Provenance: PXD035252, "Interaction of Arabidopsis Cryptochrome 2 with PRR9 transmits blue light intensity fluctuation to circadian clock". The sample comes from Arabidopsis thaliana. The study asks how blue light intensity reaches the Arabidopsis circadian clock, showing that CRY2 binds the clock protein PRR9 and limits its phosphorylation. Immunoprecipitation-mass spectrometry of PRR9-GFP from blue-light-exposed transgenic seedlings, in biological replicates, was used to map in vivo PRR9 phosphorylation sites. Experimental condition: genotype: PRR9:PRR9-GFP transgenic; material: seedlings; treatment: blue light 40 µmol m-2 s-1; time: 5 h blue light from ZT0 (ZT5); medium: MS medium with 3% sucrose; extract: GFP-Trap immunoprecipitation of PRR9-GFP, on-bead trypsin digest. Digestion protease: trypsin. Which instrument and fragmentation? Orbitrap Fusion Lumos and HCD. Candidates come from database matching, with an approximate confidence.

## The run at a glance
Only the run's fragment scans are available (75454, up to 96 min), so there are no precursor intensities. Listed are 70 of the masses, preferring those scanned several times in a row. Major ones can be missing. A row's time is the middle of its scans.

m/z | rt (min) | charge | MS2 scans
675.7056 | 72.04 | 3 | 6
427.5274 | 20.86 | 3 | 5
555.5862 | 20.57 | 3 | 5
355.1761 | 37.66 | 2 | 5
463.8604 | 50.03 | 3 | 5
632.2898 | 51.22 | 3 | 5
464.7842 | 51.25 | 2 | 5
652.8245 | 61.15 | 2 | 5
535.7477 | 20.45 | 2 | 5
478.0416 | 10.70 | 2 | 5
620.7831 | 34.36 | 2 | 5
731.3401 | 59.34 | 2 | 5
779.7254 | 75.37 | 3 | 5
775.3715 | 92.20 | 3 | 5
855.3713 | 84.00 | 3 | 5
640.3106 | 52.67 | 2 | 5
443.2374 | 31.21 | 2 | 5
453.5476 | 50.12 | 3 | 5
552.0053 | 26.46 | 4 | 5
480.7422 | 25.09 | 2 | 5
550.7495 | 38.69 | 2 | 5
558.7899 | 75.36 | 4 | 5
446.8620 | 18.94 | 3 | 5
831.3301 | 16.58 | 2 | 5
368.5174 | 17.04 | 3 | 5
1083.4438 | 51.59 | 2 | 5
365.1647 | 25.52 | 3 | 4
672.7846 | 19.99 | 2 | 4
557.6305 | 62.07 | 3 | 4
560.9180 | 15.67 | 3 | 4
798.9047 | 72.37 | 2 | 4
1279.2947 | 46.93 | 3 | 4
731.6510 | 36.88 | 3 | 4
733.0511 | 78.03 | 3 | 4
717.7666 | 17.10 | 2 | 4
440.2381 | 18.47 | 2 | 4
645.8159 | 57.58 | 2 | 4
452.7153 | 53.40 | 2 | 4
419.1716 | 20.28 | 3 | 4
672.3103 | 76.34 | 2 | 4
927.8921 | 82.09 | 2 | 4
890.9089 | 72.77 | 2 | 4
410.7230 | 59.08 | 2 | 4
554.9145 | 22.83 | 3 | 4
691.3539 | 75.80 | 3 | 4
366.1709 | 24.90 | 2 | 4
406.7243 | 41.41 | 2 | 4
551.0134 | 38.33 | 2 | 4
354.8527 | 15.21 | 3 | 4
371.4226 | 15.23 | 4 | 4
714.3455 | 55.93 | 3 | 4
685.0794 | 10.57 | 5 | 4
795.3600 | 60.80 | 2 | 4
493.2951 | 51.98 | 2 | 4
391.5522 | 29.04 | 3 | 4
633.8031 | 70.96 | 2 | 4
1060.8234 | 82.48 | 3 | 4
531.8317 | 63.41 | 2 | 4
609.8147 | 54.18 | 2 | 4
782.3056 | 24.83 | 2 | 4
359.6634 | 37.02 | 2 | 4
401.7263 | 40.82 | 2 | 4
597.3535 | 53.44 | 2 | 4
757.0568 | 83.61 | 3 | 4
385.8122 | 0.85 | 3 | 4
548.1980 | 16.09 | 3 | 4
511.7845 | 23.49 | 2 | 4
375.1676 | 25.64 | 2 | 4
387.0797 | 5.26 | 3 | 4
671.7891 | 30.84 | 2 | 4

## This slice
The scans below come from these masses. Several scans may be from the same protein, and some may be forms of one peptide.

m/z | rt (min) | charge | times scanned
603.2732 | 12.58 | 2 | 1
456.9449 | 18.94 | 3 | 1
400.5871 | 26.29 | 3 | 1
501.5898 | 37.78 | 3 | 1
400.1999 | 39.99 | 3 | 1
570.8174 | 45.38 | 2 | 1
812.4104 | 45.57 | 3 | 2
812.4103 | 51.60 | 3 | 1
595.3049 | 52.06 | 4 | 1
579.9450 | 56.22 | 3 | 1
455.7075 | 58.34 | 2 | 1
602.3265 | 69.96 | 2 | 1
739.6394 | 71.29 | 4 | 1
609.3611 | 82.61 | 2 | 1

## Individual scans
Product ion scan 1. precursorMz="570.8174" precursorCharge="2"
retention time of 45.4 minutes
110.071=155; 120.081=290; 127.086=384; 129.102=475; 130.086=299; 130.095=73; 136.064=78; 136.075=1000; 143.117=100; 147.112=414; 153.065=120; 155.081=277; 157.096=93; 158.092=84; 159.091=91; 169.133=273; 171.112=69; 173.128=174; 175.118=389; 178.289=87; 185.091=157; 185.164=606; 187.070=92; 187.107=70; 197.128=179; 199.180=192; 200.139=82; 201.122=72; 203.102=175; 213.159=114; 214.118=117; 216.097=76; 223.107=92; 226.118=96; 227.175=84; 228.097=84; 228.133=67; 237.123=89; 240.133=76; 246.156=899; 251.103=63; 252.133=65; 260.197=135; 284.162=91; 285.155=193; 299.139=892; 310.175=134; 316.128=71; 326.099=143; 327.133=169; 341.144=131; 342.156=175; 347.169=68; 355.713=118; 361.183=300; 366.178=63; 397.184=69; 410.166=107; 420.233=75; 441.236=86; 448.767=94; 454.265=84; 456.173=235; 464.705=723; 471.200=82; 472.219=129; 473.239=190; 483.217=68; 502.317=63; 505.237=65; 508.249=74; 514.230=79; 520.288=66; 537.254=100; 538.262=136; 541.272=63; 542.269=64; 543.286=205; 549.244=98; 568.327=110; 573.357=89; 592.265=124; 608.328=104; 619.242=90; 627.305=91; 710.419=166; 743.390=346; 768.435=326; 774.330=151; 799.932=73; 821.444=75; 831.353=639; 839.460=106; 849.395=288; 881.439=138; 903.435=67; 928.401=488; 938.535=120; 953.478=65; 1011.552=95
Suggested sequence: TTVEHALELK [90%]
Identified fragments:
m/z 147.112: y1
m/z 260.197: y2
m/z 502.317: y4
m/z 573.357: y5
m/z 710.419: y6
m/z 355.713: y6++
m/z 839.460: y7
m/z 420.233: y7++
m/z 938.535: y8
m/z 520.288: y9++
m/z 203.102: b2
m/z 881.439: b8
m/z 129.102: y1-H2O
m/z 130.086: y1-NH3
m/z 821.444: y7-H2O
m/z 185.091: b2-H2O
m/z 284.162: b3-H2O
m/z 110.071: immonium H
Another precursor seems to contribute: LVPGGEDYYK (2+), giving b2 213.159, y2 310.175, y3 473.239, y6 774.330, y7 831.353, y8 928.401

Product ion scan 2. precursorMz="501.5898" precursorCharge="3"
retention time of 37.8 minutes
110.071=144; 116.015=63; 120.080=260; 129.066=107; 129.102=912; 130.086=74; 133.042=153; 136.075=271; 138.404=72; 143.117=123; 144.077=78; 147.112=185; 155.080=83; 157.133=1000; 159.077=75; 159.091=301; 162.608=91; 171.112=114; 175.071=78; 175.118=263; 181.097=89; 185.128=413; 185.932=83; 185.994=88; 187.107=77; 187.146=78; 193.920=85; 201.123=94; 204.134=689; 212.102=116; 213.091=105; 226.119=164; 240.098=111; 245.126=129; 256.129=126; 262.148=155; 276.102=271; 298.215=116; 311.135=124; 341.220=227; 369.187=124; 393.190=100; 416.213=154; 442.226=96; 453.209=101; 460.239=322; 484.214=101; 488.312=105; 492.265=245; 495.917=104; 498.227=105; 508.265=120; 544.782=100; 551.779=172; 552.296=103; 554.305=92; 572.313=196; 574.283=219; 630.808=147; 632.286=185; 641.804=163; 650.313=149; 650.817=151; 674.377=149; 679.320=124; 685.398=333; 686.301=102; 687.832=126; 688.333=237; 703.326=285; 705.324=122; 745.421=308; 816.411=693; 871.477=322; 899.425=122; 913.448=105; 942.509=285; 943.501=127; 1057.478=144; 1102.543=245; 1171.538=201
Suggested sequence: KNGTC(+57.02)AWLRPDGK [99%]
Identified fragments:
m/z 147.112: y1
m/z 204.134: y2
m/z 416.213: y4
m/z 572.313: y5
m/z 685.398: y6
m/z 871.477: y7
m/z 942.509: y8
m/z 1102.543: y9
m/z 551.779: y9++
m/z 630.808: y11++
m/z 687.832: y12++
m/z 632.286: b6
m/z 650.313: b11++
m/z 129.102: y1-H2O
m/z 130.086: y1-NH3
m/z 187.107: y2-NH3
m/z 554.305: y5-H2O
m/z 679.320: y12-NH3++
m/z 226.119: b2-NH3
m/z 641.804: b11-NH3++
m/z 495.917: prec-NH3+++
m/z 369.187: internal RPD
m/z 133.042: immonium C(cam)
m/z 159.091: immonium W
m/z 650.817: b11++ isotope

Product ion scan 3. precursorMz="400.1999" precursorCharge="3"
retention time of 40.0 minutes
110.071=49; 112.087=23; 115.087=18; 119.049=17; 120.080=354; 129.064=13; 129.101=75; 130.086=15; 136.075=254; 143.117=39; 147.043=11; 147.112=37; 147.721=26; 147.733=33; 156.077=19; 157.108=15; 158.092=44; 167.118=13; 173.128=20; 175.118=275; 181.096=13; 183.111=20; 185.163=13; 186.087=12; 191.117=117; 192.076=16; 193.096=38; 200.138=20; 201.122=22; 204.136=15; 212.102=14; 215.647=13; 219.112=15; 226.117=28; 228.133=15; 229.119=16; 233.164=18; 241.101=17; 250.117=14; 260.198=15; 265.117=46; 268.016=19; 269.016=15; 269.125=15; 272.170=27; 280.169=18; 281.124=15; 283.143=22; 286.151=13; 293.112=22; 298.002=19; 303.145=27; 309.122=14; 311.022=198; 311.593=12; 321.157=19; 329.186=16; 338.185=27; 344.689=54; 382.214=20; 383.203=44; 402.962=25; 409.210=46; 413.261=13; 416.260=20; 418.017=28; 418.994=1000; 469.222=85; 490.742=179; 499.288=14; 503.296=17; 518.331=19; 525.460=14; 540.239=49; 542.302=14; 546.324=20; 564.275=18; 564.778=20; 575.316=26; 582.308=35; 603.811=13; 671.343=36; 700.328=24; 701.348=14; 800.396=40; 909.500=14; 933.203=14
Suggested sequence: AFYEEEVRR [99%]
Identified fragments:
m/z 175.118: y1
m/z 215.647: y3++
m/z 280.169: y4++
m/z 344.689: y5++
m/z 409.210: y6++
m/z 490.742: y7++
m/z 564.275: y8++
m/z 219.112: b2
m/z 157.108: y1-H2O
m/z 158.092: y1-NH3
m/z 413.261: y3-NH3
m/z 542.302: y4-NH3
m/z 671.343: y5-NH3
m/z 191.117: a2
m/z 112.087: immonium R-NH3
m/z 120.080: immonium F
m/z 136.075: immonium Y
m/z 564.778: y8++ isotope

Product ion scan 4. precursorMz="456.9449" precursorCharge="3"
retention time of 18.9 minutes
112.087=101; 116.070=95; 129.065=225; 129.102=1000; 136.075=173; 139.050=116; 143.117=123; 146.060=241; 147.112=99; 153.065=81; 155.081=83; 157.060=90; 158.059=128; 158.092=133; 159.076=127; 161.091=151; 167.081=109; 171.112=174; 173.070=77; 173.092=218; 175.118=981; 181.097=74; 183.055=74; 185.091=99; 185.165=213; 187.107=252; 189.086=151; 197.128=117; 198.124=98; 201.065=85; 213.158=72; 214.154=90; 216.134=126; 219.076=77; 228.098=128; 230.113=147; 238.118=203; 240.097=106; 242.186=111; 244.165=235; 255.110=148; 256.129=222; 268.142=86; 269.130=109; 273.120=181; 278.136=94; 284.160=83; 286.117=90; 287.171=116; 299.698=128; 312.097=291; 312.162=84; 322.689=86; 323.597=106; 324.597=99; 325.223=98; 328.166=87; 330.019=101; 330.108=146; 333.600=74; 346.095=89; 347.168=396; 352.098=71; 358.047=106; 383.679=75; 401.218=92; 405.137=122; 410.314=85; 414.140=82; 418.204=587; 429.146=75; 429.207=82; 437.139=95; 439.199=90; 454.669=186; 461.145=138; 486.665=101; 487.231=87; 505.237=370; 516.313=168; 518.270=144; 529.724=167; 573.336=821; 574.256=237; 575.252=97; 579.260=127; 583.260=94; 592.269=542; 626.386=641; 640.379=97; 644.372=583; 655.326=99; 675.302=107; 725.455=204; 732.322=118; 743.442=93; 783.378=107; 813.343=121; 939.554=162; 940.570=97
Suggested sequence: TSLKPVVAGGSKPK [99%]
Identified fragments:
m/z 147.112: y1
m/z 244.165: y2
m/z 516.313: y5
m/z 573.336: y6
m/z 287.171: y6++
m/z 644.372: y7
m/z 322.689: y7++
m/z 743.442: y8
m/z 939.554: y10
m/z 189.086: b2
m/z 626.386: b6
m/z 725.455: b7
m/z 129.102: y1-H2O
m/z 284.160: b3-H2O
m/z 161.091: a2
m/z 273.120: internal AGGS
m/z 325.223: internal KPV

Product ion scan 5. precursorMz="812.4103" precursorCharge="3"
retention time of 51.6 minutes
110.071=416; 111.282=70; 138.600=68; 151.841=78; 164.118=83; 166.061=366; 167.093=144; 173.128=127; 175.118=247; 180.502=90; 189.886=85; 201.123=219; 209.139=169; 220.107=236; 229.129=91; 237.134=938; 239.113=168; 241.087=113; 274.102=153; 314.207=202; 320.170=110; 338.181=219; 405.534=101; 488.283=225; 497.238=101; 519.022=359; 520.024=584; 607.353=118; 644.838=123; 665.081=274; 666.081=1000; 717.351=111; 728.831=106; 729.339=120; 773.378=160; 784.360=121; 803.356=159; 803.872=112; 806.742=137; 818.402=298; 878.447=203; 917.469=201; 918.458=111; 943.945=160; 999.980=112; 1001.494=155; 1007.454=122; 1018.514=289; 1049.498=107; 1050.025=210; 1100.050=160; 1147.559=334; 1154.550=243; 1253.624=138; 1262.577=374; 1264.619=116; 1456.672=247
Suggested sequence: VHTVLISTQH(+57.02)DETVTNDEIAR [90%]
Identified fragments:
m/z 175.118: y1
m/z 488.283: y4
m/z 717.351: y6
m/z 818.402: y7
m/z 917.469: y8
m/z 1018.514: y9
m/z 1147.559: y10
m/z 1262.577: y11
m/z 1456.672: y12
m/z 728.831: y12++
m/z 999.980: y17++
m/z 1100.050: y19++
m/z 237.134: b2
m/z 338.181: b3
m/z 644.838: b11++
m/z 229.129: y2-NH3
m/z 1001.494: y9-NH3
m/z 784.360: y13-NH3++
m/z 320.170: b3-H2O
m/z 209.139: a2
m/z 806.742: prec-NH3+++
m/z 173.128: internal TV-CO
m/z 201.123: internal TV
m/z 239.113: internal HT
m/z 314.207: internal TVL
m/z 110.071: immonium H
m/z 729.339: y12++ isotope

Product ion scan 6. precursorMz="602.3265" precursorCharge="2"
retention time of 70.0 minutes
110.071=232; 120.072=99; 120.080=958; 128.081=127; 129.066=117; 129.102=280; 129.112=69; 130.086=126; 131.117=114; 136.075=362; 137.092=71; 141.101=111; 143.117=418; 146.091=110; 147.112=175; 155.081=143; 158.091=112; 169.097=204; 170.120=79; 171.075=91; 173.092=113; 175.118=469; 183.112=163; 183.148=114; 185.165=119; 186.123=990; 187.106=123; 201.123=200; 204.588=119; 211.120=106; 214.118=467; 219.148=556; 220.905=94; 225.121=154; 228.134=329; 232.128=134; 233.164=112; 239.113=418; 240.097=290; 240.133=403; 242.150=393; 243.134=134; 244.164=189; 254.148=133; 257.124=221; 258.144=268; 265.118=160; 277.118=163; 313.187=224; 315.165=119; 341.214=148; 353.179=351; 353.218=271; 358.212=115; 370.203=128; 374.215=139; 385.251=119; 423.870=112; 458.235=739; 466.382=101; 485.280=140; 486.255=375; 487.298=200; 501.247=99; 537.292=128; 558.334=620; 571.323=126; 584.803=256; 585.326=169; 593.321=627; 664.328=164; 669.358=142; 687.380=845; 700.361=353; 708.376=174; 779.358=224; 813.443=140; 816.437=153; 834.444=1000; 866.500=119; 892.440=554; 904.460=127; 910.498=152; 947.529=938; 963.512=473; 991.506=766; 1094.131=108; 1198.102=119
Suggested sequence: QQLFEAIQAR [99%]
Identified fragments:
m/z 175.118: y1
m/z 374.215: y3
m/z 487.298: y4
m/z 558.334: y5
m/z 687.380: y6
m/z 834.444: y7
m/z 947.529: y8
m/z 257.124: b2
m/z 370.203: b3
m/z 158.091: y1-NH3
m/z 669.358: y6-H2O
m/z 816.437: y7-H2O
m/z 239.113: b2-H2O
m/z 240.097: b2-NH3
m/z 353.179: b3-NH3
m/z 593.321: prec-H2O++
m/z 120.080: immonium F
m/z 129.112: immonium R
Another precursor seems to contribute: NVVLDEFGSPK (2+), giving y1 147.112, b2 214.118, y2 244.164, b3 313.187, y6 664.328, y7 779.358, y8 892.440, y9 991.506

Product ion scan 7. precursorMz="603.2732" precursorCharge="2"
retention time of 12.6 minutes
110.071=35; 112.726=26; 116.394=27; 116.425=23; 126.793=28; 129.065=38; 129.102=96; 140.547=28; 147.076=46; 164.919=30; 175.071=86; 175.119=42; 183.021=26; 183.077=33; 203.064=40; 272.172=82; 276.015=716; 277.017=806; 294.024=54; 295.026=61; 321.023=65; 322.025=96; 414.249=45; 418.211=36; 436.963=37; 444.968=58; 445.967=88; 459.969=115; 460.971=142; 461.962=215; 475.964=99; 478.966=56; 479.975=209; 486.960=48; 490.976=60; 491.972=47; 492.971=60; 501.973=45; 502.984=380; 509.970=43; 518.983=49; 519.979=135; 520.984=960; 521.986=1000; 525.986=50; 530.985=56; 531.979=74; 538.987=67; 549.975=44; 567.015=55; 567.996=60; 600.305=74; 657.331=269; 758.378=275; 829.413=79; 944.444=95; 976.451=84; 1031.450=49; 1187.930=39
Suggested sequence: SSSDATGGEAAPR [90%]
Identified fragments:
m/z 175.119: y1
m/z 272.172: y2
m/z 414.249: y4
m/z 600.305: y6
m/z 657.331: y7
m/z 758.378: y8
m/z 829.413: y9
m/z 944.444: y10
m/z 175.071: b2
m/z 147.076: a2

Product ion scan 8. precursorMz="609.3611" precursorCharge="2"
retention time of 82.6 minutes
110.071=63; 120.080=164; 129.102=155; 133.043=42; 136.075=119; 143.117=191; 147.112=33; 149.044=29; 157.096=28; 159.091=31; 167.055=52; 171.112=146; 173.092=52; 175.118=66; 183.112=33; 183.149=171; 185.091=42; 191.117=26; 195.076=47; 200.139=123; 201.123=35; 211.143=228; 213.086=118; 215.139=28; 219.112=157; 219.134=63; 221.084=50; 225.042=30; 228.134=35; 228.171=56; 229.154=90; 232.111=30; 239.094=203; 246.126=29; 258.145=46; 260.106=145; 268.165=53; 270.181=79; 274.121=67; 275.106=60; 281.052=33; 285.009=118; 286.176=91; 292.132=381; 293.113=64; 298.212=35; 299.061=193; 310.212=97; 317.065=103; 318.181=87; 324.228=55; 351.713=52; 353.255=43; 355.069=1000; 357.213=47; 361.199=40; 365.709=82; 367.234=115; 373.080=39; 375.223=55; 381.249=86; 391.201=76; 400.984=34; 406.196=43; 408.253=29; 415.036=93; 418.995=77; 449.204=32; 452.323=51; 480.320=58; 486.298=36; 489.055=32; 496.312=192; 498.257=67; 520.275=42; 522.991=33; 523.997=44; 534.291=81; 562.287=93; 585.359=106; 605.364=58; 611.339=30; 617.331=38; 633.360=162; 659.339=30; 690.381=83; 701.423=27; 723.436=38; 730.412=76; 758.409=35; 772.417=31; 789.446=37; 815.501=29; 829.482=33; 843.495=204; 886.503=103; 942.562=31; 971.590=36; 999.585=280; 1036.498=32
Suggested sequence: VKEYIPIVGIS [99%]
Identified fragments:
m/z 219.134: y2
m/z 375.223: y4
m/z 585.359: y6
m/z 228.171: b2
m/z 357.213: b3
m/z 520.275: b4
m/z 633.360: b5
m/z 730.412: b6
m/z 365.709: b6++
m/z 843.495: b7
m/z 942.562: b8
m/z 999.585: b9
m/z 201.123: y2-H2O
m/z 258.145: y3-H2O
m/z 211.143: b2-NH3
m/z 605.364: a5
m/z 815.501: a7
m/z 971.590: a9
m/z 136.075: immonium Y

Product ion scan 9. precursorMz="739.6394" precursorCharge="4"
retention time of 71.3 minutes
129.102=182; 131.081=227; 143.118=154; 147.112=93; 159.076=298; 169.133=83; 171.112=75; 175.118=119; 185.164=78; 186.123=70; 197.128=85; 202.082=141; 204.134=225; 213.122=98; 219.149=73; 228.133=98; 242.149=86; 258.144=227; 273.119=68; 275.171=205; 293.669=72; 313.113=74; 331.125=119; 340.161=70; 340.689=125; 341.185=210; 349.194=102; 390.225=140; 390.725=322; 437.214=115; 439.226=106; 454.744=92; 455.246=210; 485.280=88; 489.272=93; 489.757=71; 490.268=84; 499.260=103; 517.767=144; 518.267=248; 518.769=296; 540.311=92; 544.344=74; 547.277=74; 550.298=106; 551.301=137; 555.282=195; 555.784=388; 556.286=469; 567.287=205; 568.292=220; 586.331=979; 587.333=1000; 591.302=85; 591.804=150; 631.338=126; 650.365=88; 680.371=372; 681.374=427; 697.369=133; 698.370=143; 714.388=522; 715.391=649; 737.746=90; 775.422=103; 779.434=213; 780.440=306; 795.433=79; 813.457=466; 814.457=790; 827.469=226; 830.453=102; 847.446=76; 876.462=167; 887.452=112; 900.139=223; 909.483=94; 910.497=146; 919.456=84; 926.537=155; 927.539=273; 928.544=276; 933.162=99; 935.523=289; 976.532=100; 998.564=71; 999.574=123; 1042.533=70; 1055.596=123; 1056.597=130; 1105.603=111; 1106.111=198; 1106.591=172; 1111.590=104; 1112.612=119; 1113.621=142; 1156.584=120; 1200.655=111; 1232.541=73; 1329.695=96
Suggested sequence: SAVASSENPDKPIALAVERPTYDGVIAGK [90%]
Identified fragments:
m/z 147.112: y1
m/z 204.134: y2
m/z 275.171: y3
m/z 544.344: y6
m/z 830.453: y16++
m/z 935.523: y18++
m/z 999.574: y19++
m/z 1105.603: y21++
m/z 775.422: y22+++
m/z 847.446: y24+++
m/z 876.462: y25+++
m/z 900.139: y26+++
m/z 933.162: y27+++
m/z 159.076: b2
m/z 258.144: b3
m/z 129.102: y1-H2O
m/z 186.123: y2-H2O
m/z 131.081: a2
m/z 1106.111: y21++ isotope

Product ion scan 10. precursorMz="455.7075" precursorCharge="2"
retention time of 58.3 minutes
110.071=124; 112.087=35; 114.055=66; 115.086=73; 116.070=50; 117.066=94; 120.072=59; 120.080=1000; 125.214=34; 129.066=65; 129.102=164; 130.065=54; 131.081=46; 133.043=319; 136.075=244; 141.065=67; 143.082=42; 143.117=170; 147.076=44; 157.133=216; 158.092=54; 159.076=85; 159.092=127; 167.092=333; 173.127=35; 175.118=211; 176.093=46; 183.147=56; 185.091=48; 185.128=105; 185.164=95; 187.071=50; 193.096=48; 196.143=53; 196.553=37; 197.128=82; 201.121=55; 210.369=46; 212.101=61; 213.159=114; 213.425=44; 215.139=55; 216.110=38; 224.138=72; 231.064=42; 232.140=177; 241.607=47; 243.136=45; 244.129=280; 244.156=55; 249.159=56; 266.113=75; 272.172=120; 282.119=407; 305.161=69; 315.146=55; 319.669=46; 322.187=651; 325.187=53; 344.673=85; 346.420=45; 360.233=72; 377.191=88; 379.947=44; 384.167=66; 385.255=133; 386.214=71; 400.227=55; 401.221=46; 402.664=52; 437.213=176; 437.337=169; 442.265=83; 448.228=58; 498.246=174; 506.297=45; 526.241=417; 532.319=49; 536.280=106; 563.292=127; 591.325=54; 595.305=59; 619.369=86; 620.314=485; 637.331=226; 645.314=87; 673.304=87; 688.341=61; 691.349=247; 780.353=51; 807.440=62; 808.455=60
Suggested sequence: (+42.01)-AC(+57.02)TVDFR [99%]
Identified fragments:
m/z 175.118: y1
m/z 322.187: y2
m/z 437.213: y3
m/z 536.280: y4
m/z 637.331: y5
m/z 114.055: b1
m/z 158.092: y1-NH3
m/z 305.161: y2-NH3
m/z 112.087: immonium R-NH3
m/z 120.080: immonium F
m/z 133.043: immonium C(cam)

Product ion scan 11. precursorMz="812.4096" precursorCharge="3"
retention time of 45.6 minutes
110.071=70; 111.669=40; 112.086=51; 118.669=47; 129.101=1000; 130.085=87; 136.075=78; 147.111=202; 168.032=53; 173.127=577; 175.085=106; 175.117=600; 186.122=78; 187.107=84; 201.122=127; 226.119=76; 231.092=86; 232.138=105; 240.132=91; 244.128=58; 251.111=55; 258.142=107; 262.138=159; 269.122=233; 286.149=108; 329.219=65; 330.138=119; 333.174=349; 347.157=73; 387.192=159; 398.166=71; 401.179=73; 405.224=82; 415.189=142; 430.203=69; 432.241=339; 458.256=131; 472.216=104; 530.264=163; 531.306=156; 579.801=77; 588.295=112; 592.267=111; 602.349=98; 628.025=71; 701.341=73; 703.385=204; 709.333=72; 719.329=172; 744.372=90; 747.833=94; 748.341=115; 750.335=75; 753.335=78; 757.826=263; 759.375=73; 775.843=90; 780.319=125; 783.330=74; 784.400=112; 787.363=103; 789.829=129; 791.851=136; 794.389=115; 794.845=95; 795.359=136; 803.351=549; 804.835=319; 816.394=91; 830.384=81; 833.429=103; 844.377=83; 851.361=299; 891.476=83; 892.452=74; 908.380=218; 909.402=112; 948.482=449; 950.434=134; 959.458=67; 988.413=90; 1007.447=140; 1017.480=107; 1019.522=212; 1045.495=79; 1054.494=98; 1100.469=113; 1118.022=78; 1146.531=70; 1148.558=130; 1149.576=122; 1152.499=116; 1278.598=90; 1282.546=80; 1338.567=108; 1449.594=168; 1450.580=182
Suggested sequence: SIKEETAGKDVEEAGSTTAVVADK [99%]
Identified fragments:
m/z 147.111: y1
m/z 262.138: y2
m/z 333.174: y3
m/z 432.241: y4
m/z 531.306: y5
m/z 602.349: y6
m/z 703.385: y7
m/z 891.476: y9
m/z 948.482: y10
m/z 1019.522: y11
m/z 1148.558: y12
m/z 1118.022: y22++
m/z 201.122: b2
m/z 329.219: b3
m/z 458.256: b4
m/z 759.375: b7
m/z 816.394: b8
m/z 530.264: b10++
m/z 579.801: b11++
m/z 744.372: b14++
m/z 129.101: y1-H2O
m/z 130.085: y1-NH3
m/z 244.128: y2-H2O
m/z 830.384: y17-NH3++
m/z 1045.495: y21-NH3++
m/z 173.127: a2

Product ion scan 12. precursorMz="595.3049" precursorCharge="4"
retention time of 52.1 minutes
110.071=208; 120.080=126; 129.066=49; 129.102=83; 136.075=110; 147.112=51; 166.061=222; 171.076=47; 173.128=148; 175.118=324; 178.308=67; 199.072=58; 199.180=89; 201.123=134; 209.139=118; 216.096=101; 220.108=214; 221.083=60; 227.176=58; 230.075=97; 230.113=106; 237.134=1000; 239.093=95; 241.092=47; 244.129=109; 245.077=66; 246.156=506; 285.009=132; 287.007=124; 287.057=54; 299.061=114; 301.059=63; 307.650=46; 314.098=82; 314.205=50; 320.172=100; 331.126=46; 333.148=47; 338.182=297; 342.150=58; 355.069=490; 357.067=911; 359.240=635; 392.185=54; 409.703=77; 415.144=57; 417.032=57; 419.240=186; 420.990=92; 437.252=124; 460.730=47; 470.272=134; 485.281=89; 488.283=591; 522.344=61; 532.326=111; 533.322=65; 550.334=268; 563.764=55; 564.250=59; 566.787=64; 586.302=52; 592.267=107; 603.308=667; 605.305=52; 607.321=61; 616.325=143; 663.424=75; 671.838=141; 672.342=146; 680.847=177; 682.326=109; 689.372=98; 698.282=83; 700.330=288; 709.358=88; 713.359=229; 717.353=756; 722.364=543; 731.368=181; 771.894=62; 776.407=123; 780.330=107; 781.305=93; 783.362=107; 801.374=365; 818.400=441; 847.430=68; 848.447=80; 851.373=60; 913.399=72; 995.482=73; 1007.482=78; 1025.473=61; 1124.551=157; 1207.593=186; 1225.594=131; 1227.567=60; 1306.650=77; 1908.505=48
Against scan 5, the neutral mass is about 57.02 Da lighter. The peaks in common include scan 5's b2, b3, y1, y4, y6 and y7. Shifted by that mass, divided by the ion's charge: scan 5's b11++ to 616.325, y12++ to 700.330.
Suggested sequence: VHTVLISTQHDETVTNDEIAR [99%]
Identified fragments:
m/z 175.118: y1
m/z 246.156: y2
m/z 359.240: y3
m/z 488.283: y4
m/z 603.308: y5
m/z 717.353: y6
m/z 818.400: y7
m/z 409.703: y7++
m/z 700.330: y12++
m/z 237.134: b2
m/z 338.182: b3
m/z 437.252: b4
m/z 550.334: b5
m/z 663.424: b6
m/z 616.325: b11++
m/z 680.847: b12++
m/z 731.368: b13++
m/z 470.272: y4-H2O
m/z 801.374: y7-NH3
m/z 320.172: b3-H2O
m/z 419.240: b4-H2O
m/z 532.326: b5-H2O
m/z 607.321: b11-H2O++
m/z 671.838: b12-H2O++
m/z 722.364: b13-H2O++
m/z 771.894: b14-H2O++
m/z 209.139: a2
m/z 173.128: internal TV-CO
m/z 199.180: internal LI-CO
m/z 201.123: internal TV
m/z 216.096: internal TN
m/z 227.176: internal LI
m/z 230.075: internal ND
m/z 230.113: internal TQ
m/z 245.077: internal DE
m/z 314.205: internal TVL
m/z 331.126: internal TND
m/z 110.071: immonium H
m/z 672.342: b12-H2O++ isotope

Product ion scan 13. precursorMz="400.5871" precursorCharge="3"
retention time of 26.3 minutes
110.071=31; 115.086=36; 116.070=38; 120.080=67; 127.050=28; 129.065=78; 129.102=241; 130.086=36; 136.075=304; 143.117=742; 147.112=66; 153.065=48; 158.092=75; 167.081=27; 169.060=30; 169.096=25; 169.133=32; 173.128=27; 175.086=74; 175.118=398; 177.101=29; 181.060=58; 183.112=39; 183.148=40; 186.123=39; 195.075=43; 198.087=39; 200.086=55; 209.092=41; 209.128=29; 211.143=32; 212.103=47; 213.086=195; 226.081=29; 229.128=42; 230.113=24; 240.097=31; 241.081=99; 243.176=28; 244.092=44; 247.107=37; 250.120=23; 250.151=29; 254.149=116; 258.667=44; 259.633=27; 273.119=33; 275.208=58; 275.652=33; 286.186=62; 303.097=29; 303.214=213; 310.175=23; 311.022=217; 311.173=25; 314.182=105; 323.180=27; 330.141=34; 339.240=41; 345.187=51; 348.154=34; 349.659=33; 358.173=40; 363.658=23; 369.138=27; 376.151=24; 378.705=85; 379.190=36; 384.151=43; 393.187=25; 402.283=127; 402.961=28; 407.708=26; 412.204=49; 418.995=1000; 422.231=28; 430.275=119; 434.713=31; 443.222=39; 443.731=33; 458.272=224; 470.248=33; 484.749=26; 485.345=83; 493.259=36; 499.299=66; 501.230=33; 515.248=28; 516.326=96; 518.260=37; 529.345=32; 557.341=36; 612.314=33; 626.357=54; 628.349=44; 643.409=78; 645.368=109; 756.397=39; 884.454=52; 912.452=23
Suggested sequence: RTSLVSAPLKK [90%]
Identified fragments:
m/z 147.112: y1
m/z 275.208: y2
m/z 485.345: y4
m/z 243.176: y4++
m/z 643.409: y6
m/z 345.187: b3
m/z 458.272: b4
m/z 557.341: b5
m/z 129.102: y1-H2O
m/z 130.086: y1-NH3
m/z 626.357: b6-H2O
m/z 430.275: a4
m/z 529.345: a5

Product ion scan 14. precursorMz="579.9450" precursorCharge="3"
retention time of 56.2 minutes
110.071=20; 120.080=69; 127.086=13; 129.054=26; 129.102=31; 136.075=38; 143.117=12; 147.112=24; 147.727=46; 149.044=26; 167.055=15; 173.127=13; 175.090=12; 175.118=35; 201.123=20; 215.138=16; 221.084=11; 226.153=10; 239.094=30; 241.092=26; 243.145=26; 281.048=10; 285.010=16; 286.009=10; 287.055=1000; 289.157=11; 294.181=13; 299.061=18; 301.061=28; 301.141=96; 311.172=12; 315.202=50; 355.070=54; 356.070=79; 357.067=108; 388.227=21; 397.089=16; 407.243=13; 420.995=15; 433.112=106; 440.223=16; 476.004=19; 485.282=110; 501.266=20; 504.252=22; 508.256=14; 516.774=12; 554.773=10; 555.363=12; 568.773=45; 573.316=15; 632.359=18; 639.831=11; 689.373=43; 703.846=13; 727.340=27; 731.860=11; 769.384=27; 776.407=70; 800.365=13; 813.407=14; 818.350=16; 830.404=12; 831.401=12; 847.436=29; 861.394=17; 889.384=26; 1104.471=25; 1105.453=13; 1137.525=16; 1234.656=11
Suggested sequence: FLSDSSSSGTHFPVNR [60%]; alternatively anything else [40%]
Identified fragments:
m/z 175.118: y1
m/z 289.157: y2
m/z 388.227: y3
m/z 485.282: y4
m/z 243.145: y4++
m/z 632.359: y5
m/z 110.071: immonium H
m/z 120.080: immonium F

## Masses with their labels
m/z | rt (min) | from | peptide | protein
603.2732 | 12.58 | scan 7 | SSSDATGGEAAPR | WDL4
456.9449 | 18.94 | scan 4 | TSLKPVVAGGSKPK | WDL4
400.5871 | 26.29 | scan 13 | RTSLVSAPLKK | WDL4
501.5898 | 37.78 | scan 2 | KNGTC(+57.02)AWLRPDGK | SAM1
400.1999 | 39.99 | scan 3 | AFYEEEVRR | VHA-d1 (or a close relative)
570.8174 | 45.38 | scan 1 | TTVEHALELK | CCR4-6
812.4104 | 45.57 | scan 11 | SIKEETAGKDVEEAGSTTAVVADK | WDL4
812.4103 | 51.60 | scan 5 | VHTVLISTQH(+57.02)DETVTNDEIAR | SAM1 (or a close relative)
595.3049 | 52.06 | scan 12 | VHTVLISTQHDETVTNDEIAR | SAM1 (or a close relative)
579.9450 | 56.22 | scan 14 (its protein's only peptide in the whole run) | FLSDSSSSGTHFPVNR (uncertain) | DNA-directed RNA polymerase (A0A178WQL3), if the peptide is right (rests on one peptide)
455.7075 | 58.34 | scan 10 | (+42.01)-AC(+57.02)TVDFR | Coiled-coil domain-containing protein 86 (Q9SIC8)
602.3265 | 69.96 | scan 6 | QQLFEAIQAR | ASP2
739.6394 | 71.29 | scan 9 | SAVASSENPDKPIALAVERPTYDGVIAGK | Coiled-coil domain-containing protein 86 (Q9SIC8)
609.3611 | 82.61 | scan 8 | VKEYIPIVGIS | ASP2

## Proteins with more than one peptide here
- Scans 2, 5 and 12: 2 peptides of S-adenosylmethionine synthase 1 (SAM1, P23686). These scans cover residues 157-169 and 188-208 of its 393 residues. 1 of the peptides could also come from a close relative.
- Scans 4, 7, 11 and 13: 4 peptides of Protein WVD2-like 4 (WDL4, Q9SJ62). These scans cover residues 120-133, 146-156, 183-206 and 335-347 of its 432 residues.
- Scans 6 and 8: 2 peptides of Aspartate aminotransferase, cytoplasmic isozyme 1 (ASP2, P46645). These scans cover residues 66-76 and 328-337 of its 405 residues.
- Scans 9 and 10: 2 peptides of Coiled-coil domain-containing protein 86 (At2g31410, Q9SIC8). These scans cover residues 2-8 and 52-80 of its 199 residues.